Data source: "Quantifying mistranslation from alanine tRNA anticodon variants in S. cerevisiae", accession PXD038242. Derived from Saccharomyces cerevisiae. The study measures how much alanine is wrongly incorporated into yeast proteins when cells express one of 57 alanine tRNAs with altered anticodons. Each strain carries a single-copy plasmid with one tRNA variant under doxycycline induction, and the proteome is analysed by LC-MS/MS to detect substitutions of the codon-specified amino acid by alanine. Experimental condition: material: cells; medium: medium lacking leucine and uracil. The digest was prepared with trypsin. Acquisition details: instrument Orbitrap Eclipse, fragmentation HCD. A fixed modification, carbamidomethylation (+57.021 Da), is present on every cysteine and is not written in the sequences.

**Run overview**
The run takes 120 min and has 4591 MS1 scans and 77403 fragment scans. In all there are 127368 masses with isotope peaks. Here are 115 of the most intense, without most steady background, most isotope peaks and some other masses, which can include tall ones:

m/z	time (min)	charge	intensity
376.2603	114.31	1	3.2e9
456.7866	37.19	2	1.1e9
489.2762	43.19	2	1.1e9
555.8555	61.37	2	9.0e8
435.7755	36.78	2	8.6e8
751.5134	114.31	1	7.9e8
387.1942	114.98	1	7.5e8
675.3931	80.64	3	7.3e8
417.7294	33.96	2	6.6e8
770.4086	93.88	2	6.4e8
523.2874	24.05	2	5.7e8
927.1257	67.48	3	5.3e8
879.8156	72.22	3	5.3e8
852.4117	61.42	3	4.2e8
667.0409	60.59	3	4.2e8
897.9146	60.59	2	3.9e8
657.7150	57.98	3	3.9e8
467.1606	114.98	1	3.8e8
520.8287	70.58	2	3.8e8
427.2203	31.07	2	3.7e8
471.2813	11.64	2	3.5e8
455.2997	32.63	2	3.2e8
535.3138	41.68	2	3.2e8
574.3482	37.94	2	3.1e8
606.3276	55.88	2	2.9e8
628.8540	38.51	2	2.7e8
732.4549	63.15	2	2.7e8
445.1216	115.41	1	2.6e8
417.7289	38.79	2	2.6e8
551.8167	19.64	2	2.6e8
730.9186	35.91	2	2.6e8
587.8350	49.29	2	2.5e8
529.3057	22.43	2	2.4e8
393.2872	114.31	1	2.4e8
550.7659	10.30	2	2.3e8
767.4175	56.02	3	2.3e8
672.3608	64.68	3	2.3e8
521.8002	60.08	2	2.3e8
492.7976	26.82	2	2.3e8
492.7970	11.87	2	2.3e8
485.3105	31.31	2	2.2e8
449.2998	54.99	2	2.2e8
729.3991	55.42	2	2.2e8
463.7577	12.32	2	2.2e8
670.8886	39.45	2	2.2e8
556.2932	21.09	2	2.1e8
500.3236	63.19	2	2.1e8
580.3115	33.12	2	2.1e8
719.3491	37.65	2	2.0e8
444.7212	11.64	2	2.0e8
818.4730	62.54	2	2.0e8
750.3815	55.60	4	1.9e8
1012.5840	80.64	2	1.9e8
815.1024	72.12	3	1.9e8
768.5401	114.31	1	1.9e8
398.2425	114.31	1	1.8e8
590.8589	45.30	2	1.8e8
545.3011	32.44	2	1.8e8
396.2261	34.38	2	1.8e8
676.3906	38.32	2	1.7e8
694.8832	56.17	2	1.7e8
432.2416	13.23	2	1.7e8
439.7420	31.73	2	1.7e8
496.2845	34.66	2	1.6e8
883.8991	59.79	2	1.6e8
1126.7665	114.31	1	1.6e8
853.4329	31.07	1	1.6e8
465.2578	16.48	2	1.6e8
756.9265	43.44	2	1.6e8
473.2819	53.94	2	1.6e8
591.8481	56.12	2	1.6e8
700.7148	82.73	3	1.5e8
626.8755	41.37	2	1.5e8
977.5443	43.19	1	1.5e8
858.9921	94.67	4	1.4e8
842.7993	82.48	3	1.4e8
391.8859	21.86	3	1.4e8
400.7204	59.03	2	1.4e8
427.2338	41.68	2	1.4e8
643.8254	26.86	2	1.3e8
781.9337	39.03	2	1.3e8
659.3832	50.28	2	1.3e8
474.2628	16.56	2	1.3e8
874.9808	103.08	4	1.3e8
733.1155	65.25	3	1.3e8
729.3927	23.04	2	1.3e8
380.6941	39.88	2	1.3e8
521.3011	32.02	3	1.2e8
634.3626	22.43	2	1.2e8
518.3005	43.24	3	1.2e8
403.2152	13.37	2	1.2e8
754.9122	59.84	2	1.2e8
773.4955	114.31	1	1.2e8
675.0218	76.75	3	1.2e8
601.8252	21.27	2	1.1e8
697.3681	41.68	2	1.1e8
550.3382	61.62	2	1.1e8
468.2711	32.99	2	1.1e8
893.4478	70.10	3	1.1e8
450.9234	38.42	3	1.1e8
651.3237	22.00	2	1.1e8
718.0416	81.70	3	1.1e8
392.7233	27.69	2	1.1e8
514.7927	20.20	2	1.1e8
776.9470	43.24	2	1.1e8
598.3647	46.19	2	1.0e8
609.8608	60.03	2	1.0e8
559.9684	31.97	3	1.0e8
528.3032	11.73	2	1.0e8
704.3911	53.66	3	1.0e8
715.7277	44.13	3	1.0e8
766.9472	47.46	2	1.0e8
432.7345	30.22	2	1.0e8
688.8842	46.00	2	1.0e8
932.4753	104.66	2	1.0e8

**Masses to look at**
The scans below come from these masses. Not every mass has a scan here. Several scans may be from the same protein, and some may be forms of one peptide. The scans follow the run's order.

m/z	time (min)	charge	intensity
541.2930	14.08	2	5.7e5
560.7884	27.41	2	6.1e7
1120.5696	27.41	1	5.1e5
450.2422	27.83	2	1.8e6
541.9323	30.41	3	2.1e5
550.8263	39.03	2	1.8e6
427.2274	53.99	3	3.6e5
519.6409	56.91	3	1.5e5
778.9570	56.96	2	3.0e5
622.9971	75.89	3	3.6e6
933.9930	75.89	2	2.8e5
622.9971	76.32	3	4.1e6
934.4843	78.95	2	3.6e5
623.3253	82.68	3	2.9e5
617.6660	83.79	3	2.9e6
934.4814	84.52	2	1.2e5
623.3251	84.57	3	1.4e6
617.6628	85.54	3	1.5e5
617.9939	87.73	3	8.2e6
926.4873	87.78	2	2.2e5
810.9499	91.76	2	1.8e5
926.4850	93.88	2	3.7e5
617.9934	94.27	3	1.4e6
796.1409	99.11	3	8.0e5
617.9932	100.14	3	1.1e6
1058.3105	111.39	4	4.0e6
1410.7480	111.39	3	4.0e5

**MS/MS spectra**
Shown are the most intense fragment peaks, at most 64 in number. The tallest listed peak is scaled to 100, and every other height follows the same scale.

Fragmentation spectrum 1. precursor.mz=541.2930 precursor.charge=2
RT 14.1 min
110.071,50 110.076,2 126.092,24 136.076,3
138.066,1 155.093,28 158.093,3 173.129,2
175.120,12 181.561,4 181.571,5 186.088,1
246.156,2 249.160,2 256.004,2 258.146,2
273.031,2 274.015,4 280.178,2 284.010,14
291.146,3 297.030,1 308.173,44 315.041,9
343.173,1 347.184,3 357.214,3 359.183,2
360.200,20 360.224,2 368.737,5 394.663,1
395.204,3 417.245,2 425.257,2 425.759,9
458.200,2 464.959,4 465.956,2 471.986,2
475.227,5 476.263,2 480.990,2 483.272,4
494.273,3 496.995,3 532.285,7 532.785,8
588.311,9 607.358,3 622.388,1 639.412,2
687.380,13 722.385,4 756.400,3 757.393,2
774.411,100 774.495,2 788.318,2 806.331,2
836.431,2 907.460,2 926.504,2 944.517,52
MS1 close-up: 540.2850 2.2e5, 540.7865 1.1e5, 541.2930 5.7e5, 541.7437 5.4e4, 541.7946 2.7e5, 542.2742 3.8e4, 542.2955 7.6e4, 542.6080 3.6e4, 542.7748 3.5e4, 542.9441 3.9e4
Assignment: HK[Acetyl]SVIDNAR (confident)
Source protein: Pyruvate kinase 1 (CDC19, P00549)
Explained peaks: y1 at 175.120; y2 at 246.156; y3 at 360.200; y4 at 475.227; y5 at 588.311; y6 at 687.380; y7 at 774.411; y8 at 944.517; b2 at 308.173; b3 at 395.204; b4 at 494.273; b5 at 607.358; b6 at 722.385; b7 at 836.431; b8 at 907.460; y1-NH3 at 158.093; y3-NH3 at 343.173; y4-NH3 at 458.200; y7-H2O at 756.400; y7-NH3 at 757.393; y8-H2O at 926.504; b2-NH3 at 291.146; b4-H2O at 476.263; a2 at 280.178; parent-H2O++ at 532.285; parent-NH3++ at 532.785; NA internal at 186.088; K[Acetyl]S internal at 258.146; K[Acetyl]SV internal at 357.214; imm(H) at 110.071; imm(K(ac)-NH3) at 126.092

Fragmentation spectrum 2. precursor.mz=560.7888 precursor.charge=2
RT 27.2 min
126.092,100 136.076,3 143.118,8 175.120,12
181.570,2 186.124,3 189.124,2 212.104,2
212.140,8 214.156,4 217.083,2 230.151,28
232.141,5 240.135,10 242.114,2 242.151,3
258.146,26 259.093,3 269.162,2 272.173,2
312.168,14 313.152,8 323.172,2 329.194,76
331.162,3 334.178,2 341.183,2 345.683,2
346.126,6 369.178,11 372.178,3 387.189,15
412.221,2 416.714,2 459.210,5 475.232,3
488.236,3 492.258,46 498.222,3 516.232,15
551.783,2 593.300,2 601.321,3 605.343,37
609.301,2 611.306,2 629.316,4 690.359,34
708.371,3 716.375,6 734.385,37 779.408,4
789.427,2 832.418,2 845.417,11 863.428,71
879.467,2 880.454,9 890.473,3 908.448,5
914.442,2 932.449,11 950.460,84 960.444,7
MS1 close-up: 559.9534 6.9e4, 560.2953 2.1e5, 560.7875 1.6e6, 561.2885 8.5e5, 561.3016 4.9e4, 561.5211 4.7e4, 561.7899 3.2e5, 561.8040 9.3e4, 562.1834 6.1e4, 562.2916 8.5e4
Assignment: K[Acetyl]SEELYPGR (confident)
Source protein: Pyruvate kinase 1 (CDC19, P00549)
Explained peaks: y1 at 175.120; y2 at 232.141; y3 at 329.194; y4 at 492.258; y5 at 605.343; y6 at 734.385; y7 at 863.428; y8 at 950.460; b2 at 258.146; b3 at 387.189; b4 at 516.232; b5 at 629.316; y3-NH3 at 312.168; y4-NH3 at 475.232; y6-H2O at 716.375; y7-H2O at 845.417; y8-H2O at 932.449; b2-H2O at 240.135; b3-H2O at 369.178; b4-H2O at 498.222; b5-H2O at 611.306; a1 at 143.118; a2 at 230.151; a4 at 488.236; a5 at 601.321; parent-H2O++ at 551.783; SE internal at 217.083; EE internal at 259.093; SEE internal at 346.126; EEL internal at 372.178; SEEL internal at 459.210; imm(K(ac)-NH3) at 126.092; imm(Y) at 136.076

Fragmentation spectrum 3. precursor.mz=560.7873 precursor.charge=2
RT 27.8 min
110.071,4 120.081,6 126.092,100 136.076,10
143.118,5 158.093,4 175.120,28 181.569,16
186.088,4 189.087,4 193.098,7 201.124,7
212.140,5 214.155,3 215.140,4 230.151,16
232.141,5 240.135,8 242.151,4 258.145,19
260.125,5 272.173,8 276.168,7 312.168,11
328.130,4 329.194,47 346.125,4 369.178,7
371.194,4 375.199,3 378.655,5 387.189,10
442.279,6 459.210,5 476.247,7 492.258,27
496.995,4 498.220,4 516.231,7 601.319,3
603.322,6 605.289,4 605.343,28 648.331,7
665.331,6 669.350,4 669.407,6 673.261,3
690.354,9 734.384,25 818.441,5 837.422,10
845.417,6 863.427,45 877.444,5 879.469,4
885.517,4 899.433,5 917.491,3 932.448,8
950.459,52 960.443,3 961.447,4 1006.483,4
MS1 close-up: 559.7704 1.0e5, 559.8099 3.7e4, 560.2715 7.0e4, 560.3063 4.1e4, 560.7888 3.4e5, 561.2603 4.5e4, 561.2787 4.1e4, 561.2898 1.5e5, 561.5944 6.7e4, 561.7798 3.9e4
The same precursor as scan 2. The peaks in common include scan 2's y1, y2, y3, y4, y5, y6, y7 and y8.
Assignment: K[Acetyl]SEELYPGR (confident)
Source protein: Pyruvate kinase 1 (CDC19, P00549)
Explained peaks: y1 at 175.120; y2 at 232.141; y3 at 329.194; y4 at 492.258; y5 at 605.343; y6 at 734.384; y7 at 863.427; y8 at 950.459; b2 at 258.145; b3 at 387.189; b4 at 516.231; y1-NH3 at 158.093; y3-NH3 at 312.168; y7-H2O at 845.417; y8-H2O at 932.448; b2-H2O at 240.135; b3-H2O at 369.178; b4-H2O at 498.220; a1 at 143.118; a2 at 230.151; SEE internal at 346.125; SEEL internal at 459.210; imm(K(ac)-NH3) at 126.092; imm(Y) at 136.076

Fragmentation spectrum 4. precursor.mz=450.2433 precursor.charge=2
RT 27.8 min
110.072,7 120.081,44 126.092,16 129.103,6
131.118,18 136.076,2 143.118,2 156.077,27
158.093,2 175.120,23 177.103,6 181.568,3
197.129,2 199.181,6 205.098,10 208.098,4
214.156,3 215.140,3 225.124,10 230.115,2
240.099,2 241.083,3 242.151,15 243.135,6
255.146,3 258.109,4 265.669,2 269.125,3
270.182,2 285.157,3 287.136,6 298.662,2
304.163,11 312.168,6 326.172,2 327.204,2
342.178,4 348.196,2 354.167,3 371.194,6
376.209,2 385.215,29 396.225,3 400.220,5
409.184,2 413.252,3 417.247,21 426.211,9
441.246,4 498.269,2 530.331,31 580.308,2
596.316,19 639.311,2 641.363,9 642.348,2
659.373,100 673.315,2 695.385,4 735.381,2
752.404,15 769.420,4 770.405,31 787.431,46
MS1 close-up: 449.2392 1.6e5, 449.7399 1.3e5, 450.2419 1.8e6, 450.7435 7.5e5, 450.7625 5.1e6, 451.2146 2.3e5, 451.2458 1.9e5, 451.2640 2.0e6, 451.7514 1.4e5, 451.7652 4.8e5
Assignment: FGVK[Acetyl]NGVH (confident)
Source protein: Pyruvate kinase 1 (CDC19, P00549)
Explained peaks: y1 at 156.077; y2 at 255.146; y3 at 312.168; y4 at 426.211; y5 at 596.316; y5++ at 298.662; y6 at 695.385; y6++ at 348.196; y7 at 752.404; b2 at 205.098; b3 at 304.163; y4-NH3 at 409.184; y7-NH3 at 735.381; a2 at 177.103; GVK[Acetyl] internal at 327.204; K[Acetyl]NG internal at 342.178; GVK[Acetyl]N internal at 441.246; imm(H) at 110.072; imm(F) at 120.081; imm(K(ac)-NH3) at 126.092; imm(K(ac)) at 143.118

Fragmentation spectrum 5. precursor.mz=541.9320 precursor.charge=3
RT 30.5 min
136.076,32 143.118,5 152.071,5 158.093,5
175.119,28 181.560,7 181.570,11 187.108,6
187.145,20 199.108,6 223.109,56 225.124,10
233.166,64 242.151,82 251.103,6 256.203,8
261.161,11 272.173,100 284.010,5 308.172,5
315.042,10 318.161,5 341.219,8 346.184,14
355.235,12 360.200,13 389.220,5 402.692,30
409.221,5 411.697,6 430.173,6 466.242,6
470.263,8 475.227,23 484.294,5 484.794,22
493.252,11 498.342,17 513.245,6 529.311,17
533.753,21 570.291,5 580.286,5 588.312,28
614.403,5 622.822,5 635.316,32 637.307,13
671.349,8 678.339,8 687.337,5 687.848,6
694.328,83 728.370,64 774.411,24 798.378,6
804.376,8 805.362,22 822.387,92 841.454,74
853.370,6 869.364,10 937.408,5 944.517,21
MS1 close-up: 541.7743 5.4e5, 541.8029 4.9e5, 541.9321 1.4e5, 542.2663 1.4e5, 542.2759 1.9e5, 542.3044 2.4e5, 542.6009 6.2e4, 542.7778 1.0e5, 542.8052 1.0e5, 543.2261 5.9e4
Against scan 1, this peptide measures about 542.20 Da heavier. The peaks in common include scan 1's y1, y3, y4, y5, y7 and y8. Shifted by that mass: scan 1's b3 to 937.408 (b7 here).
Assignment: SYEYHK[Acetyl]SVIDNAR (confident)
Source protein: Pyruvate kinase 1 (CDC19, P00549)
Explained peaks: y1 at 175.119; y3 at 360.200; y4 at 475.227; y5 at 588.312; y7 at 774.411; y8 at 944.517; y10++ at 622.822; b2 at 251.103; b7 at 937.408; y1-NH3 at 158.093; y11-H2O++ at 678.339; a2 at 223.109; EYH internal at 430.173; imm(Y) at 136.076; imm(K(ac)) at 143.118

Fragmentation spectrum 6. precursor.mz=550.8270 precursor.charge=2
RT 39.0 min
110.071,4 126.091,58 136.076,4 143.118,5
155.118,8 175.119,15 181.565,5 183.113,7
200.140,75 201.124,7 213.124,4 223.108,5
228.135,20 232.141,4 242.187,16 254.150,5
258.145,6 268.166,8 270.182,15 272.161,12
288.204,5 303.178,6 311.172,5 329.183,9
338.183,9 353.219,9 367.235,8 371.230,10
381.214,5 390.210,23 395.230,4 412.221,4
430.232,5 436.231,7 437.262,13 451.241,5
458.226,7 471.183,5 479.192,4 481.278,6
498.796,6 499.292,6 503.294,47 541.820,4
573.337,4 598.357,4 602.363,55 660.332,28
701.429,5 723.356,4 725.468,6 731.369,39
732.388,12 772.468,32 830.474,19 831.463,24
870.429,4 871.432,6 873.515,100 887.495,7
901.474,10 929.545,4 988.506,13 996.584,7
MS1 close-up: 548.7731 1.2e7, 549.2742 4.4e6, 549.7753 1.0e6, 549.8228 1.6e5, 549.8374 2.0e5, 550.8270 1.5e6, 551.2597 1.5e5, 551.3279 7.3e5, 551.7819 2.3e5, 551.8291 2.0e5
Assignment: NITK[Acetyl]VISAGR (confident)
Source protein: Pyruvate kinase 1 (CDC19, P00549)
Explained peaks: y1 at 175.119; y2 at 232.141; y3 at 303.178; y4 at 390.210; y5 at 503.294; y6 at 602.363; y7 at 772.468; y8 at 873.515; y8++ at 437.262; b2 at 228.135; b3 at 329.183; b4 at 499.292; b5 at 598.357; b3-H2O at 311.172; b4-H2O at 481.278; a2 at 200.140; parent-H2O++ at 541.820; IS-H2O internal at 183.113; IS internal at 201.124; K[Acetyl]V-CO internal at 242.187; TK[Acetyl]-H2O internal at 254.150; K[Acetyl]V internal at 270.182; TK[Acetyl] internal at 272.161; TK[Acetyl]V-H2O internal at 353.219; TK[Acetyl]V internal at 371.230; imm(K(ac)-NH3) at 126.091; imm(K(ac)) at 143.118

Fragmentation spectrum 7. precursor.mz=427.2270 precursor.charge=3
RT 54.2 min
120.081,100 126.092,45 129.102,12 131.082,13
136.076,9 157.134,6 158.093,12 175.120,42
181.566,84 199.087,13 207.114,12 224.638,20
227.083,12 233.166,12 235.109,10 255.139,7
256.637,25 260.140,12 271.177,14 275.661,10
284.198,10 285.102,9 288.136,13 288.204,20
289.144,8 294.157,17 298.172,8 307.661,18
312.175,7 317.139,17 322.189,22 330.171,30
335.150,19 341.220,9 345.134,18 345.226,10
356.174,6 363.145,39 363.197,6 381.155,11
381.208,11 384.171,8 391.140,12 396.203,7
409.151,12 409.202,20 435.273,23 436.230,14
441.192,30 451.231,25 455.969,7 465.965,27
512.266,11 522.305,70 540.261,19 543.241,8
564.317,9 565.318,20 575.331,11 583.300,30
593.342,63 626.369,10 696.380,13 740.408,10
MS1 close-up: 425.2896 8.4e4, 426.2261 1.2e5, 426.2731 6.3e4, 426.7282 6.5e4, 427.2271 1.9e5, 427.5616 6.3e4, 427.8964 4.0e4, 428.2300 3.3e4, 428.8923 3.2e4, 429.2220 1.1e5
Assignment: GVHM[Oxidation]VFASFIR (confident)
Source protein: Pyruvate kinase 1 (CDC19, P00549)
Explained peaks: y1 at 175.120; y2 at 288.204; y3 at 435.273; y4 at 522.305; y5 at 593.342; y6 at 740.408; b3 at 294.157; b4 at 441.192; b5 at 540.261; y1-NH3 at 158.093; y2-NH3 at 271.177; y5-H2O at 575.331; a2 at 129.102; a5 at 512.266; VHM[Oxidation] internal at 384.171; imm(F) at 120.081

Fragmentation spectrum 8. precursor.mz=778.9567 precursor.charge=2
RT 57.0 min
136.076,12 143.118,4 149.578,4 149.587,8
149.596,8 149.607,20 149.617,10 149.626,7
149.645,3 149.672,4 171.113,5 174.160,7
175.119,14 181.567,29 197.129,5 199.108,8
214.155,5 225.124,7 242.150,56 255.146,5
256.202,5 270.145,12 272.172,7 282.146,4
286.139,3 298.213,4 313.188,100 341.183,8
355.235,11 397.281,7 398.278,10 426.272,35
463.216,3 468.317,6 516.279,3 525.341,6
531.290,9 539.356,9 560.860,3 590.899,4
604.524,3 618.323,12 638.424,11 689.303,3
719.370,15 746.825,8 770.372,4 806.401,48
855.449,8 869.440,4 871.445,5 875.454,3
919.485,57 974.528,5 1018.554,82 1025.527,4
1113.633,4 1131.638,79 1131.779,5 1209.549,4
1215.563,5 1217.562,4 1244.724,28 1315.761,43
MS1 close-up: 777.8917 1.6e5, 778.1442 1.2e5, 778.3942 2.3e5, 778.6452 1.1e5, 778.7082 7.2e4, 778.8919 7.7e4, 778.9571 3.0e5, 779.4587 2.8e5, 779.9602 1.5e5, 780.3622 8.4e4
Assignment: AK[Acetyl]AIIVLSTSGTTPR (confident)
Source protein: Pyruvate kinase 1 (CDC19, P00549)
Explained peaks: y1 at 175.119; y2 at 272.172; y5 at 531.290; y6 at 618.323; y7 at 719.370; y8 at 806.401; y9 at 919.485; y10 at 1018.554; y11 at 1131.638; y12 at 1244.724; y13 at 1315.761; b2 at 242.150; b3 at 313.188; b4 at 426.272; b5 at 539.356; b6 at 638.424; y2-NH3 at 255.146; y11-H2O at 1113.633; b2-NH3 at 225.124; a2 at 214.155; a4 at 398.278; TP-CO internal at 171.113; TP internal at 199.108; AII internal at 298.213; K[Acetyl]AI internal at 355.235; AIIV internal at 397.281; K[Acetyl]AII internal at 468.317; imm(K(ac)) at 143.118

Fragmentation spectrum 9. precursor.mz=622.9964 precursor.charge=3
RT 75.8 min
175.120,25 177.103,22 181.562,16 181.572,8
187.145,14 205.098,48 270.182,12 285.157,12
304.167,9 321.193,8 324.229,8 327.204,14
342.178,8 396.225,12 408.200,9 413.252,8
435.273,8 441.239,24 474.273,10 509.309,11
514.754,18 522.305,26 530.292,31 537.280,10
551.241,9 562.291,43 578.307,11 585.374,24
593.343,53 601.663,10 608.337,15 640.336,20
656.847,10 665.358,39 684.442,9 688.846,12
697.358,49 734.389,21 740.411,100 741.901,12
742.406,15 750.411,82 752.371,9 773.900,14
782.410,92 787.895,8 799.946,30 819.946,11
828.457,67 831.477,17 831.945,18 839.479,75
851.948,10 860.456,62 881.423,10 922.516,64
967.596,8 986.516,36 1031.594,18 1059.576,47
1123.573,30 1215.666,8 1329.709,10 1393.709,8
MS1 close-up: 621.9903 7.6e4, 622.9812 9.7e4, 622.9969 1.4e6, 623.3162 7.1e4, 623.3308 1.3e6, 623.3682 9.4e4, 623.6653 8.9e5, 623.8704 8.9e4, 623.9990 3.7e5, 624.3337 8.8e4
Compared with scan 7, this peptide measures about 587.31 Da heavier. The peaks in common include that scan's y1, y3, y4, y5 and y6.
Assignment: FGVK[Acetyl]NGVHM[Oxidation]VFASFIR (confident)
Source protein: Pyruvate kinase 1 (CDC19, P00549)
Explained peaks: y1 at 175.120; y3 at 435.273; y4 at 522.305; y5 at 593.343; y6 at 740.411; y7 at 839.479; y8 at 986.516; y9 at 1123.573; y9++ at 562.291; y11++ at 640.336; y12 at 1393.709; y12++ at 697.358; y13++ at 782.410; y14++ at 831.945; y15++ at 860.456; b2 at 205.098; b3 at 304.167; b4 at 474.273; b8++ at 441.239; b9++ at 514.754; y8-CH4SO at 922.516; y9-CH4SO at 1059.576; y9-CH4SO++ at 530.292; y11-CH4SO at 1215.666; y11-CH4SO++ at 608.337; y12-CH4SO at 1329.709; y12-CH4SO++ at 665.358; y12-NH3++ at 688.846; y13-CH4SO++ at 750.411; y13-NH3++ at 773.900; y14-CH4SO++ at 799.946; y15-CH4SO++ at 828.457; y15-NH3++ at 851.948; a2 at 177.103; parent-CH4SO+++ at 601.663; VK[Acetyl] internal at 270.182; K[Acetyl]N internal at 285.157; GVK[Acetyl] internal at 327.204; K[Acetyl]NG internal at 342.178; NGVH internal at 408.200

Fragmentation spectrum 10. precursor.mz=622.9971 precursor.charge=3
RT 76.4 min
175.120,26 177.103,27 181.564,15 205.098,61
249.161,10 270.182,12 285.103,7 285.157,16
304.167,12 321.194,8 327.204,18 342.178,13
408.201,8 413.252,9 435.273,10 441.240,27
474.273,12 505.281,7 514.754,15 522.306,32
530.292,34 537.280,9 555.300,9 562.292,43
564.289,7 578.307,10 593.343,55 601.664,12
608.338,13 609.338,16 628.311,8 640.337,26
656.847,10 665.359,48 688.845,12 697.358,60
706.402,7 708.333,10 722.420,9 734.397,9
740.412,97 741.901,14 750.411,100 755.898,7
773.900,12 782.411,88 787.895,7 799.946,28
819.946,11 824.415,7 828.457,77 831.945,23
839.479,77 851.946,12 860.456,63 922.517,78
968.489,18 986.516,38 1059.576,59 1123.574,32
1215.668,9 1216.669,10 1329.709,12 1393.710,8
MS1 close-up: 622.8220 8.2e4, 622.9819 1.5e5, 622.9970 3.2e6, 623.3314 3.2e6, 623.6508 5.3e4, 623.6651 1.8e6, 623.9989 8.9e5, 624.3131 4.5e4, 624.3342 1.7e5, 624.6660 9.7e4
Same precursor as scan 9. The peaks in common include that scan's y9, y9++, y11++, y12, y12++, y13++, y14++ and y15++.
Assignment: FGVK[Acetyl]NGVHM[Oxidation]VFASFIR (confident)
Source protein: Pyruvate kinase 1 (CDC19, P00549)
Explained peaks: y1 at 175.120; y3 at 435.273; y4 at 522.306; y5 at 593.343; y6 at 740.412; y7 at 839.479; y8 at 986.516; y9 at 1123.574; y9++ at 562.292; y11++ at 640.337; y12 at 1393.710; y12++ at 697.358; y13++ at 782.411; y14++ at 831.945; y15++ at 860.456; b2 at 205.098; b3 at 304.167; b4 at 474.273; b8++ at 441.240; b9++ at 514.754; b10++ at 564.289; y4-NH3 at 505.281; y8-CH4SO at 922.517; y9-CH4SO at 1059.576; y9-CH4SO++ at 530.292; y11-CH4SO at 1215.668; y11-CH4SO++ at 608.338; y12-CH4SO at 1329.709; y12-CH4SO++ at 665.359; y12-NH3++ at 688.845; y13-CH4SO++ at 750.411; y13-NH3++ at 773.900; y14-CH4SO++ at 799.946; y15-CH4SO++ at 828.457; y15-NH3++ at 851.946; b6-NH3 at 628.311; a2 at 177.103; parent-CH4SO+++ at 601.664; VK[Acetyl] internal at 270.182; HM[Oxidation] internal at 285.103; K[Acetyl]N internal at 285.157; GVK[Acetyl] internal at 327.204; K[Acetyl]NG internal at 342.178; NGVH internal at 408.201; y11-CH4SO iso1 at 1216.669

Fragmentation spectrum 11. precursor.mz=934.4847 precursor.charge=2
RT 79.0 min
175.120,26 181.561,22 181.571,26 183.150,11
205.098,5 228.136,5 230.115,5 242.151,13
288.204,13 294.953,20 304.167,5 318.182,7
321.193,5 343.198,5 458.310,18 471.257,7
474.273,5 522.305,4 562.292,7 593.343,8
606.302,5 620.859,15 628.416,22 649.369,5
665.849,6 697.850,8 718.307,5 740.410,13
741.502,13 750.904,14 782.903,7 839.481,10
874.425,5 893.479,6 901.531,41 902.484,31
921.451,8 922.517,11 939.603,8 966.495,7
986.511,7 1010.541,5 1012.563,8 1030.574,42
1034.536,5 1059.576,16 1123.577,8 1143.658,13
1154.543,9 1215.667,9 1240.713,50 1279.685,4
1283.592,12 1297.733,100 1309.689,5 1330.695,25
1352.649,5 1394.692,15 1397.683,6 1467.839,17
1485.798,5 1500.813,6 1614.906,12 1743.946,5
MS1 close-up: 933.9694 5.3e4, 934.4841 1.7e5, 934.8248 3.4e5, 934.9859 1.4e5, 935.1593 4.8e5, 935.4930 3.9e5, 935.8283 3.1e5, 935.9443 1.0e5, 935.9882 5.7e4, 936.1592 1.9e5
Assignment: FGVK[Carbamyl]NGVHM[Oxidation]VFASFIR (possible)
Source protein: Pyruvate kinase 1 (CDC19, P00549), if the peptide is right
Explained peaks: y1 at 175.120; y2 at 288.204; y4 at 522.305; y5 at 593.343; y6 at 740.410; y7 at 839.481; y8 at 986.511; y9 at 1123.577; y9++ at 562.292; y13++ at 782.903; b2 at 205.098; b3 at 304.167; y8-CH4SO at 922.517; y9-CH4SO at 1059.576; y11-CH4SO at 1215.667; y13-CH4SO at 1500.813; parent-CH4SO++ at 902.484

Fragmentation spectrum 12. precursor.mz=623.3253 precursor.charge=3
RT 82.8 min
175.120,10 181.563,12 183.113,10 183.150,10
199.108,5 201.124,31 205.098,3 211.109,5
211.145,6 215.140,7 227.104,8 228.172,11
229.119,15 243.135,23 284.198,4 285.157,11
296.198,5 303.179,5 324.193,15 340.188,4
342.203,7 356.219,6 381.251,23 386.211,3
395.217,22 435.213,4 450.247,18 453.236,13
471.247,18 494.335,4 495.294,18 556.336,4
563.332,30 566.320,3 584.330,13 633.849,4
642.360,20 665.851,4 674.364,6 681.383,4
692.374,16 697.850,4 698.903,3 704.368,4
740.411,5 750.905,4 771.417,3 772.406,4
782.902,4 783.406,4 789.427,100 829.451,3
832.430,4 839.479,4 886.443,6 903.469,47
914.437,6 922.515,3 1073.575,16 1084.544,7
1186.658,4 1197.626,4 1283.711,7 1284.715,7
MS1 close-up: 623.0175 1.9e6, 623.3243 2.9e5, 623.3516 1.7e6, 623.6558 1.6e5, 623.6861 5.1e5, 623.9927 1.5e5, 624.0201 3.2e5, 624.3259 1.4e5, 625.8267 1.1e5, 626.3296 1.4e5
Assignment: FGVK[Carbamyl]NGVHM[Oxidation]VFASFIR (unlikely)
Source protein: Pyruvate kinase 1 (CDC19, P00549), if the peptide is right
Explained peaks: y1 at 175.120; y6 at 740.411; y7 at 839.479; y13++ at 782.902; b2 at 205.098; y8-CH4SO at 922.515; y13-CH4SO++ at 750.905; y13++ iso1 at 783.406

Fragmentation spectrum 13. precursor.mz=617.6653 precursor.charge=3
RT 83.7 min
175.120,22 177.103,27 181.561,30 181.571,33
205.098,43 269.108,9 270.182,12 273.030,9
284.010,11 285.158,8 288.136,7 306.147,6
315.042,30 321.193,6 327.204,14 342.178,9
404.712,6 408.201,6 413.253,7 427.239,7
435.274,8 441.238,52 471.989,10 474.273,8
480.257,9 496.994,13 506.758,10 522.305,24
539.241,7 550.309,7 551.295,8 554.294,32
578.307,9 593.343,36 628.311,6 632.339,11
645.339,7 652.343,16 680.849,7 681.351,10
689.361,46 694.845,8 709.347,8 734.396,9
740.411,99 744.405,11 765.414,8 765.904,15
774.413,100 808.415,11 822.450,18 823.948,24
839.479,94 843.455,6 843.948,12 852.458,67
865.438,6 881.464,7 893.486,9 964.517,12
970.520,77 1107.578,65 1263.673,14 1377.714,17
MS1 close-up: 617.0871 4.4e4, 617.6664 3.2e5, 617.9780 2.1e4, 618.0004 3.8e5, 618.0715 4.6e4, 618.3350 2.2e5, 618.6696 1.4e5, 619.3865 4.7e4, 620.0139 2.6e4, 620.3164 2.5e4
Against scan 9, the neutral mass is about 15.99 Da lighter. Shared peaks include that scan's b4, b8++, y1, y3, y4, y5, y6 and y7. Shifted by that mass, divided by the ion's charge: scan 9's b9++ to 506.758, y8 to 970.520, y9 to 1107.578, y9++ to 554.294, y11++ to 632.339.
Assignment: FGVK[Acetyl]NGVHMVFASFIR (confident)
Source protein: Pyruvate kinase 1 (CDC19, P00549)
Explained peaks: y1 at 175.120; y3 at 435.274; y4 at 522.305; y5 at 593.343; y6 at 740.411; y7 at 839.479; y8 at 970.520; y9 at 1107.578; y9++ at 554.294; y11 at 1263.673; y11++ at 632.339; y12 at 1377.714; y12++ at 689.361; y13++ at 774.413; y14++ at 823.948; y15++ at 852.458; b2 at 205.098; b4 at 474.273; b6 at 645.339; b7 at 744.405; b8 at 881.464; b8++ at 441.238; b9++ at 506.758; y7-NH3 at 822.450; y12-NH3++ at 680.849; y13-H2O++ at 765.414; y13-NH3++ at 765.904; y15-H2O++ at 843.455; y15-NH3++ at 843.948; b6-NH3 at 628.311; a2 at 177.103; HM internal at 269.108; VK[Acetyl] internal at 270.182; K[Acetyl]N internal at 285.158; FAS-H2O internal at 288.136; FAS internal at 306.147; GVK[Acetyl] internal at 327.204; K[Acetyl]NG internal at 342.178; NGVH internal at 408.201; y12-NH3++ iso1 at 681.351

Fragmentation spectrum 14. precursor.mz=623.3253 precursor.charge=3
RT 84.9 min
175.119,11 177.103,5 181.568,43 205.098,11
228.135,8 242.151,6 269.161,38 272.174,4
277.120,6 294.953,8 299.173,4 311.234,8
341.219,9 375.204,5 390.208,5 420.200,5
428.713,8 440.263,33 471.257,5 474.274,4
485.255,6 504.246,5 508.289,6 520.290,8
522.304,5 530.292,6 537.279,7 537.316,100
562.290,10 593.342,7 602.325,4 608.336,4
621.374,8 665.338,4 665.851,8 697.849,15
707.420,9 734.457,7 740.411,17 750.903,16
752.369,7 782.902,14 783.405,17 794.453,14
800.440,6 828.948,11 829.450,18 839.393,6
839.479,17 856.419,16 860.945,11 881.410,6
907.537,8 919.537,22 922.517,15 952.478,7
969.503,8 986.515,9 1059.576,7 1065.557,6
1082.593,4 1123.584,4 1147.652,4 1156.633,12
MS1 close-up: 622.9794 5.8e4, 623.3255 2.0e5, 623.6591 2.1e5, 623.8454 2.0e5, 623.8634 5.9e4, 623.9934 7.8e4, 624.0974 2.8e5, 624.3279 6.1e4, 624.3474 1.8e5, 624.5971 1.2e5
Against scan 10, the neutral mass is about 0.98 Da heavier. The peaks in common include scan 10's y1, y4, y5, y6, y7, y8, y9 and y9++. Shifted by that mass, divided by the ion's charge: scan 10's y13++ to 782.902, y15++ to 860.945.
Assignment: FGVK[Carbamyl]NGVHM[Oxidation]VFASFIR (probable)
Source protein: Pyruvate kinase 1 (CDC19, P00549)
Explained peaks: y1 at 175.119; y4 at 522.304; y5 at 593.342; y6 at 740.411; y7 at 839.479; y8 at 986.515; y9 at 1123.584; y9++ at 562.290; y13++ at 782.902; y15++ at 860.945; b2 at 205.098; y8-CH4SO at 922.517; y9-CH4SO at 1059.576; y9-CH4SO++ at 530.292; y13-CH4SO++ at 750.903; a2 at 177.103; y13++ iso1 at 783.405

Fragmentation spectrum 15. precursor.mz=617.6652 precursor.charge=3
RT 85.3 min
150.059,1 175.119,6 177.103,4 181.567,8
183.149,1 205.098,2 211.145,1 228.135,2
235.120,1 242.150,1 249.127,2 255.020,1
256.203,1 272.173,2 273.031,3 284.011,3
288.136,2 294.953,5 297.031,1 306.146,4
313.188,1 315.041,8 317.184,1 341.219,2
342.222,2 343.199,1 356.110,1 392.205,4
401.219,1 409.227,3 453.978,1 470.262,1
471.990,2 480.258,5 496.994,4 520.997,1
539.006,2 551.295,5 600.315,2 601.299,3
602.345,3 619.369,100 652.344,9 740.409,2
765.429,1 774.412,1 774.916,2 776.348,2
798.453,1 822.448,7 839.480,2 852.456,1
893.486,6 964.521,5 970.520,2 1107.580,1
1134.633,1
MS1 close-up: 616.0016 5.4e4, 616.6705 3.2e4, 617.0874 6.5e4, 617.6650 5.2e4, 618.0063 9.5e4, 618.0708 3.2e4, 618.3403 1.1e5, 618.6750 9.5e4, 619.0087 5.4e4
The same precursor as scan 13, but 2 min later. Shared peaks include that scan's b2, y1, y6, y7, y8, y9, y13++ and y15++.
Assignment: FGVK[Acetyl]NGVHMVFASFIR (probable)
Source protein: Pyruvate kinase 1 (CDC19, P00549)
Explained peaks: y1 at 175.119; y6 at 740.409; y7 at 839.480; y8 at 970.520; y9 at 1107.580; y13++ at 774.412; y15++ at 852.456; b2 at 205.098; y7-NH3 at 822.448; a2 at 177.103; y13++ iso1 at 774.916

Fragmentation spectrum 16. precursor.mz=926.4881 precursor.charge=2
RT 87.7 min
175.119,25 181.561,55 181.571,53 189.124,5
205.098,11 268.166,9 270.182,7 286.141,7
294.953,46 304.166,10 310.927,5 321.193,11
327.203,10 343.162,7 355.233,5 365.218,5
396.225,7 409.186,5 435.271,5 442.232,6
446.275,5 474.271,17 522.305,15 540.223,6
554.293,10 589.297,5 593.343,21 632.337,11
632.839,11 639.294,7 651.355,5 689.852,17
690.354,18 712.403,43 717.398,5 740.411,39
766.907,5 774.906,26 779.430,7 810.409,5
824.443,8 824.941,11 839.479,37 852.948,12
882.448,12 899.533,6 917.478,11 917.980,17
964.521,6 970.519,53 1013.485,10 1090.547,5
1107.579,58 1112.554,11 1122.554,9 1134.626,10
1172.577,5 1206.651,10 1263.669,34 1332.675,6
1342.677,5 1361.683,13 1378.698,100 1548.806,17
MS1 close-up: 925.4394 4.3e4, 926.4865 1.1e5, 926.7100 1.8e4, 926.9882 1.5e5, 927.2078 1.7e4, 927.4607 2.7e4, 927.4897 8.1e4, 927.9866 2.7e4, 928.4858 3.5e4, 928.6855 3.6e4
Against scan 14, this peptide measures about 15.99 Da lighter. Shared peaks include scan 14's b2, y1, y4, y5, y6 and y7. Moved by the same mass, divided by the ion's charge: scan 14's y8 to 970.519, y9 to 1107.579, y9++ to 554.293, y13++ to 774.906, y15++ to 852.948.
Assignment: FGVK[Carbamyl]NGVHMVFASFIR (probable)
Source protein: Pyruvate kinase 1 (CDC19, P00549)
Explained peaks: y1 at 175.119; y3 at 435.271; y4 at 522.305; y5 at 593.343; y6 at 740.411; y7 at 839.479; y8 at 970.519; y9 at 1107.579; y9++ at 554.293; y10 at 1206.651; y11 at 1263.669; y11++ at 632.337; y13 at 1548.806; y13++ at 774.906; y14++ at 824.443; y15++ at 852.948; b2 at 205.098; b3 at 304.166; y9-NH3 at 1090.547; parent-H2O++ at 917.478; parent-NH3++ at 917.980; y11++ iso1 at 632.839; y14++ iso1 at 824.941

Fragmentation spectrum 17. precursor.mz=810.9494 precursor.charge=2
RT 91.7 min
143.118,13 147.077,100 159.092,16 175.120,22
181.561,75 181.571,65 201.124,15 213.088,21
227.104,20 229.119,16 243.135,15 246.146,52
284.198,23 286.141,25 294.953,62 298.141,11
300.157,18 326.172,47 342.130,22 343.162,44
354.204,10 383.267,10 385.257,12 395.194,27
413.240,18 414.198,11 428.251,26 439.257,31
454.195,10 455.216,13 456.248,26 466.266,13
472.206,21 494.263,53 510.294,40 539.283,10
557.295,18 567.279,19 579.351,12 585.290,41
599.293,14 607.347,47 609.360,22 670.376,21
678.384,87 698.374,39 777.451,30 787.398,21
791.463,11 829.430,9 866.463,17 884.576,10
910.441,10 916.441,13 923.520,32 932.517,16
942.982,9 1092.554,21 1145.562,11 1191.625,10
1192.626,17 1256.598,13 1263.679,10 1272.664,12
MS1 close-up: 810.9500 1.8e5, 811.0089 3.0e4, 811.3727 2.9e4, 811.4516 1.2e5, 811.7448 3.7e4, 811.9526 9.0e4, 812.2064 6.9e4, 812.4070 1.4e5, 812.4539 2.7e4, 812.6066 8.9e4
Assignment: GDLGIEIPAPEVLAVQ (confident)
Source protein: Pyruvate kinase 1 (CDC19, P00549)
Explained peaks: y1 at 147.077; y2 at 246.146; y9 at 923.520; b3 at 286.141; b4 at 343.162; b5 at 456.248; b6 at 585.290; b7 at 698.374; b9 at 866.463; b11 at 1092.554; b12 at 1191.625; y2-NH3 at 229.119; y3-NH3 at 300.157; y4-NH3 at 413.240; b6-H2O at 567.279; a5 at 428.251; a6 at 557.295; a7 at 670.376; LGI internal at 284.198; APE internal at 298.141; PEV internal at 326.172; VLAV internal at 383.267; PAPE internal at 395.194; PEVL internal at 439.257; PAPEV internal at 494.263; PEVLA internal at 510.294; PAPEVL internal at 607.347; PEVLAV internal at 609.360

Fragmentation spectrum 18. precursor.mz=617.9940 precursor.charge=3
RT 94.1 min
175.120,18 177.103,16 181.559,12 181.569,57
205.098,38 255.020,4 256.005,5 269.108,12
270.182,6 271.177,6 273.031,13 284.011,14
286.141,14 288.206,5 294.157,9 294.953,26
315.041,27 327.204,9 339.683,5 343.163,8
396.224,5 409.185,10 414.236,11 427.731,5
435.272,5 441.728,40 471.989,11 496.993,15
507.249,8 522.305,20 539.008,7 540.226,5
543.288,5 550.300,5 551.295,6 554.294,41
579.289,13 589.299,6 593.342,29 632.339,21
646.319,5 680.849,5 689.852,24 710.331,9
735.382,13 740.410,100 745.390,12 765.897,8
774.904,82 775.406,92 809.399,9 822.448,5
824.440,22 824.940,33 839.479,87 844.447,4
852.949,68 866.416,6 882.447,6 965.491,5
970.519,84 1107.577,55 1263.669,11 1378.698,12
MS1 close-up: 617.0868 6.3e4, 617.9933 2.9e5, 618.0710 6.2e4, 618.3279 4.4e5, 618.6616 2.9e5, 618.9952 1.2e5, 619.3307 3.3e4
The same neutral mass as scan 16, in a different charge state, but 6 min later. Shared peaks include scan 16's y8, y9, y9++, y11, y11++, y13++, y14++ and y15++.
Assignment: FGVK[Carbamyl]NGVHMVFASFIR (probable)
Source protein: Pyruvate kinase 1 (CDC19, P00549)
Explained peaks: y1 at 175.120; y2 at 288.206; y3 at 435.272; y4 at 522.305; y5 at 593.342; y6 at 740.410; y7 at 839.479; y8 at 970.519; y9 at 1107.577; y9++ at 554.294; y11 at 1263.669; y11++ at 632.339; y13++ at 774.904; y14++ at 824.440; y15++ at 852.949; b2 at 205.098; b7 at 745.390; b8 at 882.447; b8++ at 441.728; b9++ at 507.249; y2-NH3 at 271.177; y7-NH3 at 822.448; y12-NH3++ at 680.849; y13-H2O++ at 765.897; y15-NH3++ at 844.447; a2 at 177.103; HM internal at 269.108; GVH internal at 294.157; y13++ iso1 at 775.406; y14++ iso1 at 824.940

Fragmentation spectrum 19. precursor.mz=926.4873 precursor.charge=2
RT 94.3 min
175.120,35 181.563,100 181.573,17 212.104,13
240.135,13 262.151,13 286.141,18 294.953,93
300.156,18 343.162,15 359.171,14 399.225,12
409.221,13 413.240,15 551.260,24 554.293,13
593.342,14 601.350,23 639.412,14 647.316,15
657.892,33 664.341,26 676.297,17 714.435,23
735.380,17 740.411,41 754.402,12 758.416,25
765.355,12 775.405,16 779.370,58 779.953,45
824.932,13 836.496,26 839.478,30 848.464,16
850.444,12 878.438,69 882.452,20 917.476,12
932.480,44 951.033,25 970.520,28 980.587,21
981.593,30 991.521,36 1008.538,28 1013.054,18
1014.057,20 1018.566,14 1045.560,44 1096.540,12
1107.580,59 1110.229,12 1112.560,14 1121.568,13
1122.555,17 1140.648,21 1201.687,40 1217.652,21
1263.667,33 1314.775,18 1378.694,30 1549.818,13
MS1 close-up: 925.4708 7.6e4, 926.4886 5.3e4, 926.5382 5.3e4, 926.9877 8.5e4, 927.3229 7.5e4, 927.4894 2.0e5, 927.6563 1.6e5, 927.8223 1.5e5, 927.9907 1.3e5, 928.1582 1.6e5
Assignment: FGVK[Carbamyl]NGVHMVFASFIR (unlikely)
Source protein: Pyruvate kinase 1 (CDC19, P00549), if the peptide is right
Explained peaks: y1 at 175.120; y5 at 593.342; y6 at 740.411; y7 at 839.478; y8 at 970.520; y9 at 1107.580; y9++ at 554.293; y11 at 1263.667; b8 at 882.452; b10 at 1112.560; parent-H2O++ at 917.476

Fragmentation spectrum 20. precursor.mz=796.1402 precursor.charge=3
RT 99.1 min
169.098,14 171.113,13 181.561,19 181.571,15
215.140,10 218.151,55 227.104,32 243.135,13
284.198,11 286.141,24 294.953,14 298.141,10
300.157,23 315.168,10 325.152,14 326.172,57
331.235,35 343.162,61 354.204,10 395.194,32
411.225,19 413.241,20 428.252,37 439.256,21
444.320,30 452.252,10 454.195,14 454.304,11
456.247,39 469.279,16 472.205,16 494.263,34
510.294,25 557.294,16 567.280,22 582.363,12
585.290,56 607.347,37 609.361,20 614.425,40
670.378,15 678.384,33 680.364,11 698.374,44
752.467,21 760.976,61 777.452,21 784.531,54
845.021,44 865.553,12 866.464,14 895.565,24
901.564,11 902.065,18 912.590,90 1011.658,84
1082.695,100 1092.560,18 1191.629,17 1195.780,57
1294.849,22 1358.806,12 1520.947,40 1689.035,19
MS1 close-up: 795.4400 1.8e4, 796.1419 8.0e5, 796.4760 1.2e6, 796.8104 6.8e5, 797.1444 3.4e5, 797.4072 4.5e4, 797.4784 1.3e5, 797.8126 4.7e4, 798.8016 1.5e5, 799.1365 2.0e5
Relative to scan 17, this peptide measures about 765.51 Da heavier. Recurring here: that scan's b3, b4, b5, b6, b7, b9, b11 and b12. Moved by the same mass: that scan's y1 to 912.590 (y7 here), y2 to 1011.658 (y8 here), y9 to 1689.035 (y15 here).
Assignment: GDLGIEIPAPEVLAVQK[Acetyl]K[Acetyl]LIAK (probable)
Source protein: Pyruvate kinase 1 (CDC19, P00549)
Explained peaks: y2 at 218.151; y3 at 331.235; y4 at 444.320; y5 at 614.425; y6 at 784.531; y7 at 912.590; y8 at 1011.658; y9 at 1082.695; y10 at 1195.780; y11 at 1294.849; y13 at 1520.947; y13++ at 760.976; y15 at 1689.035; y15++ at 845.021; y16++ at 901.564; b3 at 286.141; b4 at 343.162; b5 at 456.247; b6 at 585.290; b7 at 698.374; b9 at 866.464; b11 at 1092.560; b12 at 1191.629; y7-NH3 at 895.565; y13-NH3++ at 752.467; b4-H2O at 325.152; b6-H2O at 567.280; b7-H2O at 680.364; a4 at 315.168; a5 at 428.252; a6 at 557.294; a7 at 670.378; PA internal at 169.098; LG internal at 171.113; IE-CO internal at 215.140; PE internal at 227.104; IE internal at 243.135; K[Acetyl]L internal at 284.198; APE internal at 298.141; GIE internal at 300.157; PEV internal at 326.172; PAPE internal at 395.194; EIPA internal at 411.225; LGIE internal at 413.241; PEVL internal at 439.256; K[Acetyl]K[Acetyl]L internal at 454.304; QK[Acetyl]K[Acetyl] internal at 469.279; PAPEV internal at 494.263; PEVLA internal at 510.294; QK[Acetyl]K[Acetyl]L internal at 582.363; PAPEVL internal at 607.347; PEVLAV internal at 609.361; y16++ iso1 at 902.065

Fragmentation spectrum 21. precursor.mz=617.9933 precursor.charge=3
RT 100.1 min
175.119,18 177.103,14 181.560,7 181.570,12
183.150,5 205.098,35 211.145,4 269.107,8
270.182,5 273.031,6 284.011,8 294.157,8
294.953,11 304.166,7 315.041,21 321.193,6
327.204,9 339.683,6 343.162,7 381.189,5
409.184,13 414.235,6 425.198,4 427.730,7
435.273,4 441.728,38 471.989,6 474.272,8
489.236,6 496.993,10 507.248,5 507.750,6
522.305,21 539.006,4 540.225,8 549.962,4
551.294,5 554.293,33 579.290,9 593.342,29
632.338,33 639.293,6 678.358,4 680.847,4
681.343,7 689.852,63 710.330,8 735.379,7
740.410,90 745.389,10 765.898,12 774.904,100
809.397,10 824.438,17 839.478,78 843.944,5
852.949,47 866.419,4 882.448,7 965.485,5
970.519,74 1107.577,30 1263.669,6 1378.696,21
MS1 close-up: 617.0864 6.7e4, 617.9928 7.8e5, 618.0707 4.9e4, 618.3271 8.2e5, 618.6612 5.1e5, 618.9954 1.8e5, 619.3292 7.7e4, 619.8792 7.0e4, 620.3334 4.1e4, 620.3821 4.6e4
Same precursor as scan 18, but 6 min later. Shared peaks include scan 18's y8, y9, y9++, y11, y11++, y13++, y14++ and y15++.
Assignment: FGVK[Carbamyl]NGVHMVFASFIR (probable)
Source protein: Pyruvate kinase 1 (CDC19, P00549)
Explained peaks: y1 at 175.119; y3 at 435.273; y4 at 522.305; y5 at 593.342; y6 at 740.410; y7 at 839.478; y8 at 970.519; y9 at 1107.577; y9++ at 554.293; y11 at 1263.669; y11++ at 632.338; y13++ at 774.904; y14++ at 824.438; y14+++ at 549.962; y15++ at 852.949; b2 at 205.098; b3 at 304.166; b8++ at 441.728; b9++ at 507.248; y12-NH3++ at 680.847; y13-H2O++ at 765.898; y15-H2O++ at 843.944; a2 at 177.103; HM internal at 269.107; GVH internal at 294.157; GVHM internal at 425.198; b9++ iso1 at 507.750; y12-NH3++ iso1 at 681.343

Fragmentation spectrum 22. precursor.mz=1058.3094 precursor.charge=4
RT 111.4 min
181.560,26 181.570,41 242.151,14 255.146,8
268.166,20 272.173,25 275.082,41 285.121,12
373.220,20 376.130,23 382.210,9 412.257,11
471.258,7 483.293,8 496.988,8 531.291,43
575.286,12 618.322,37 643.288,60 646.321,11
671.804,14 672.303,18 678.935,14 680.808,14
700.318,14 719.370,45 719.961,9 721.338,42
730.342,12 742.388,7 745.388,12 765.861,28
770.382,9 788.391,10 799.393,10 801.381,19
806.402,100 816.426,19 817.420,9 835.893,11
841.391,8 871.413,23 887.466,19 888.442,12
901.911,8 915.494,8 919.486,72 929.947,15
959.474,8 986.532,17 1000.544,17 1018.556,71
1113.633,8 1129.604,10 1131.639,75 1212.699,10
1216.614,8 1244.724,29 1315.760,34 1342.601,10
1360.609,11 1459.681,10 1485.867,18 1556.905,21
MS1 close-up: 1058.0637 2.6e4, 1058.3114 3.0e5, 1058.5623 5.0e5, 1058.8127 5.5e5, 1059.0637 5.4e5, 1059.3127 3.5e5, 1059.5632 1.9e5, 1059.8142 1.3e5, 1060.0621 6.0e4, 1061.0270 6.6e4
Relative to scan 8, the neutral mass is about 2673.31 Da heavier. Recurring here: that scan's y6, y7, y8, y9, y10, y11, y12 and y13.
Assignment: NCTPK[Acetyl]PTSTTETVAASAVAAVFEQK[Acetyl]AK[Acetyl]AIIVLSTSGTTPR (probable)
Source protein: Pyruvate kinase 1 (CDC19, P00549)
Explained peaks: y2 at 272.173; y3 at 373.220; y5 at 531.291; y6 at 618.322; y7 at 719.370; y8 at 806.402; y9 at 919.486; y10 at 1018.556; y11 at 1131.639; y12 at 1244.724; y13 at 1315.760; y14 at 1485.867; y15 at 1556.905; b2 at 275.082; b3 at 376.130; b5 at 643.288; b7 at 841.391; b12 at 1360.609; b12++ at 680.808; b13 at 1459.681; b13++ at 730.342; b14++ at 765.861; b15++ at 801.381; b18++ at 929.947; y2-NH3 at 255.146; y8-H2O at 788.391; y10-H2O at 1000.544; y11-H2O at 1113.633; b12-H2O at 1342.601; b12-H2O++ at 671.804; b13-H2O++ at 721.338; b16-H2O++ at 835.893; b17-H2O++ at 871.413; K[Acetyl]A internal at 242.151; PK[Acetyl] internal at 268.166; K[Acetyl]AK[Acetyl] internal at 412.257; K[Acetyl]AK[Acetyl]A internal at 483.293; FEQK[Acetyl] internal at 575.286; b12-H2O++ iso1 at 672.303

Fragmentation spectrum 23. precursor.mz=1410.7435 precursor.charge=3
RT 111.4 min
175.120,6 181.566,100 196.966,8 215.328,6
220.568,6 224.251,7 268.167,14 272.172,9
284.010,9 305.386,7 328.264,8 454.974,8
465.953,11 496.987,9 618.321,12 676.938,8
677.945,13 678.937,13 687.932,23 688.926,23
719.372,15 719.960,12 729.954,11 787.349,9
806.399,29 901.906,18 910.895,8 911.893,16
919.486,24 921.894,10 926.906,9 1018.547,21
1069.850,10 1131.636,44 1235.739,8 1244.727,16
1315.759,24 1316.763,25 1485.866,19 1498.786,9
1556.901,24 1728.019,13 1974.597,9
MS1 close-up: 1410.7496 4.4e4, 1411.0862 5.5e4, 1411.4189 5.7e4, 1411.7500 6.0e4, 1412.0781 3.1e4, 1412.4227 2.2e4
Assignment: NCTPK[Acetyl]PTSTTETVAASAVAAVFEQK[Acetyl]AK[Acetyl]AIIVLSTSGTTPR (unlikely)
Source protein: Pyruvate kinase 1 (CDC19, P00549), if the peptide is right
Explained peaks: y1 at 175.120; y2 at 272.172; y6 at 618.321; y7 at 719.372; y8 at 806.399; y9 at 919.486; y10 at 1018.547; y11 at 1131.636; y12 at 1244.727; y13 at 1315.759; y14 at 1485.866; y15 at 1556.901; y13 iso1 at 1316.763

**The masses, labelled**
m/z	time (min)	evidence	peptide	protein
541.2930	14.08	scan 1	HK[Acetyl]SVIDNAR	CDC19
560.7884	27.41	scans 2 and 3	K[Acetyl]SEELYPGR	CDC19
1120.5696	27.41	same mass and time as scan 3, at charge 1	K[Acetyl]SEELYPGR	CDC19
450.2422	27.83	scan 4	FGVK[Acetyl]NGVH	CDC19
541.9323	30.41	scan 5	SYEYHK[Acetyl]SVIDNAR	CDC19
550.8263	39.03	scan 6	NITK[Acetyl]VISAGR	CDC19
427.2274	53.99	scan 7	GVHM[Oxidation]VFASFIR	CDC19
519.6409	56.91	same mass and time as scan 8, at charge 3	AK[Acetyl]AIIVLSTSGTTPR	CDC19
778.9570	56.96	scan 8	AK[Acetyl]AIIVLSTSGTTPR	CDC19
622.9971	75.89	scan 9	FGVK[Acetyl]NGVHM[Oxidation]VFASFIR	CDC19
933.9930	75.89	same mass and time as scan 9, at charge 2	FGVK[Acetyl]NGVHM[Oxidation]VFASFIR	CDC19
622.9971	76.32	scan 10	FGVK[Acetyl]NGVHM[Oxidation]VFASFIR	CDC19
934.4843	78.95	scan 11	FGVK[Carbamyl]NGVHM[Oxidation]VFASFIR (only a guess)	CDC19, if the peptide is right
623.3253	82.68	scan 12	FGVK[Carbamyl]NGVHM[Oxidation]VFASFIR (only a guess)	CDC19, if the peptide is right
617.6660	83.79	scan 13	FGVK[Acetyl]NGVHMVFASFIR	CDC19
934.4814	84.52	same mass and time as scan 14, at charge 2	FGVK[Carbamyl]NGVHM[Oxidation]VFASFIR	CDC19
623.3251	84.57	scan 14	FGVK[Carbamyl]NGVHM[Oxidation]VFASFIR	CDC19
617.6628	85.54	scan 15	FGVK[Acetyl]NGVHMVFASFIR	CDC19
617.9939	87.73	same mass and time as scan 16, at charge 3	FGVK[Carbamyl]NGVHMVFASFIR	CDC19
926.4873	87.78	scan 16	FGVK[Carbamyl]NGVHMVFASFIR	CDC19
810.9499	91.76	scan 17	GDLGIEIPAPEVLAVQ	CDC19
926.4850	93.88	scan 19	FGVK[Carbamyl]NGVHMVFASFIR (only a guess)	CDC19, if the peptide is right
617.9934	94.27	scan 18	FGVK[Carbamyl]NGVHMVFASFIR	CDC19
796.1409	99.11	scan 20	GDLGIEIPAPEVLAVQK[Acetyl]K[Acetyl]LIAK	CDC19
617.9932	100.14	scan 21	FGVK[Carbamyl]NGVHMVFASFIR	CDC19
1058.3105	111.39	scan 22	NCTPK[Acetyl]PTSTTETVAASAVAAVFEQK[Acetyl]AK[Acetyl]AIIVLSTSGTTPR	CDC19
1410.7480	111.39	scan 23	NCTPK[Acetyl]PTSTTETVAASAVAAVFEQK[Acetyl]AK[Acetyl]AIIVLSTSGTTPR (only a guess)	CDC19, if the peptide is right

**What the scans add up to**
- Scans 1, 2, 3, 4, 5, 6, 7, 8, 9, 10, 13, 14, 15, 16, 17, 18, 20, 21 and 22: 11 peptides of Pyruvate kinase 1 (CDC19, P00549). These scans cover residues 56-77, 132-141, 201-216, 265-286 and 370-409 of its 500 residues. Scans 11, 12, 19 and 23 may belong here too.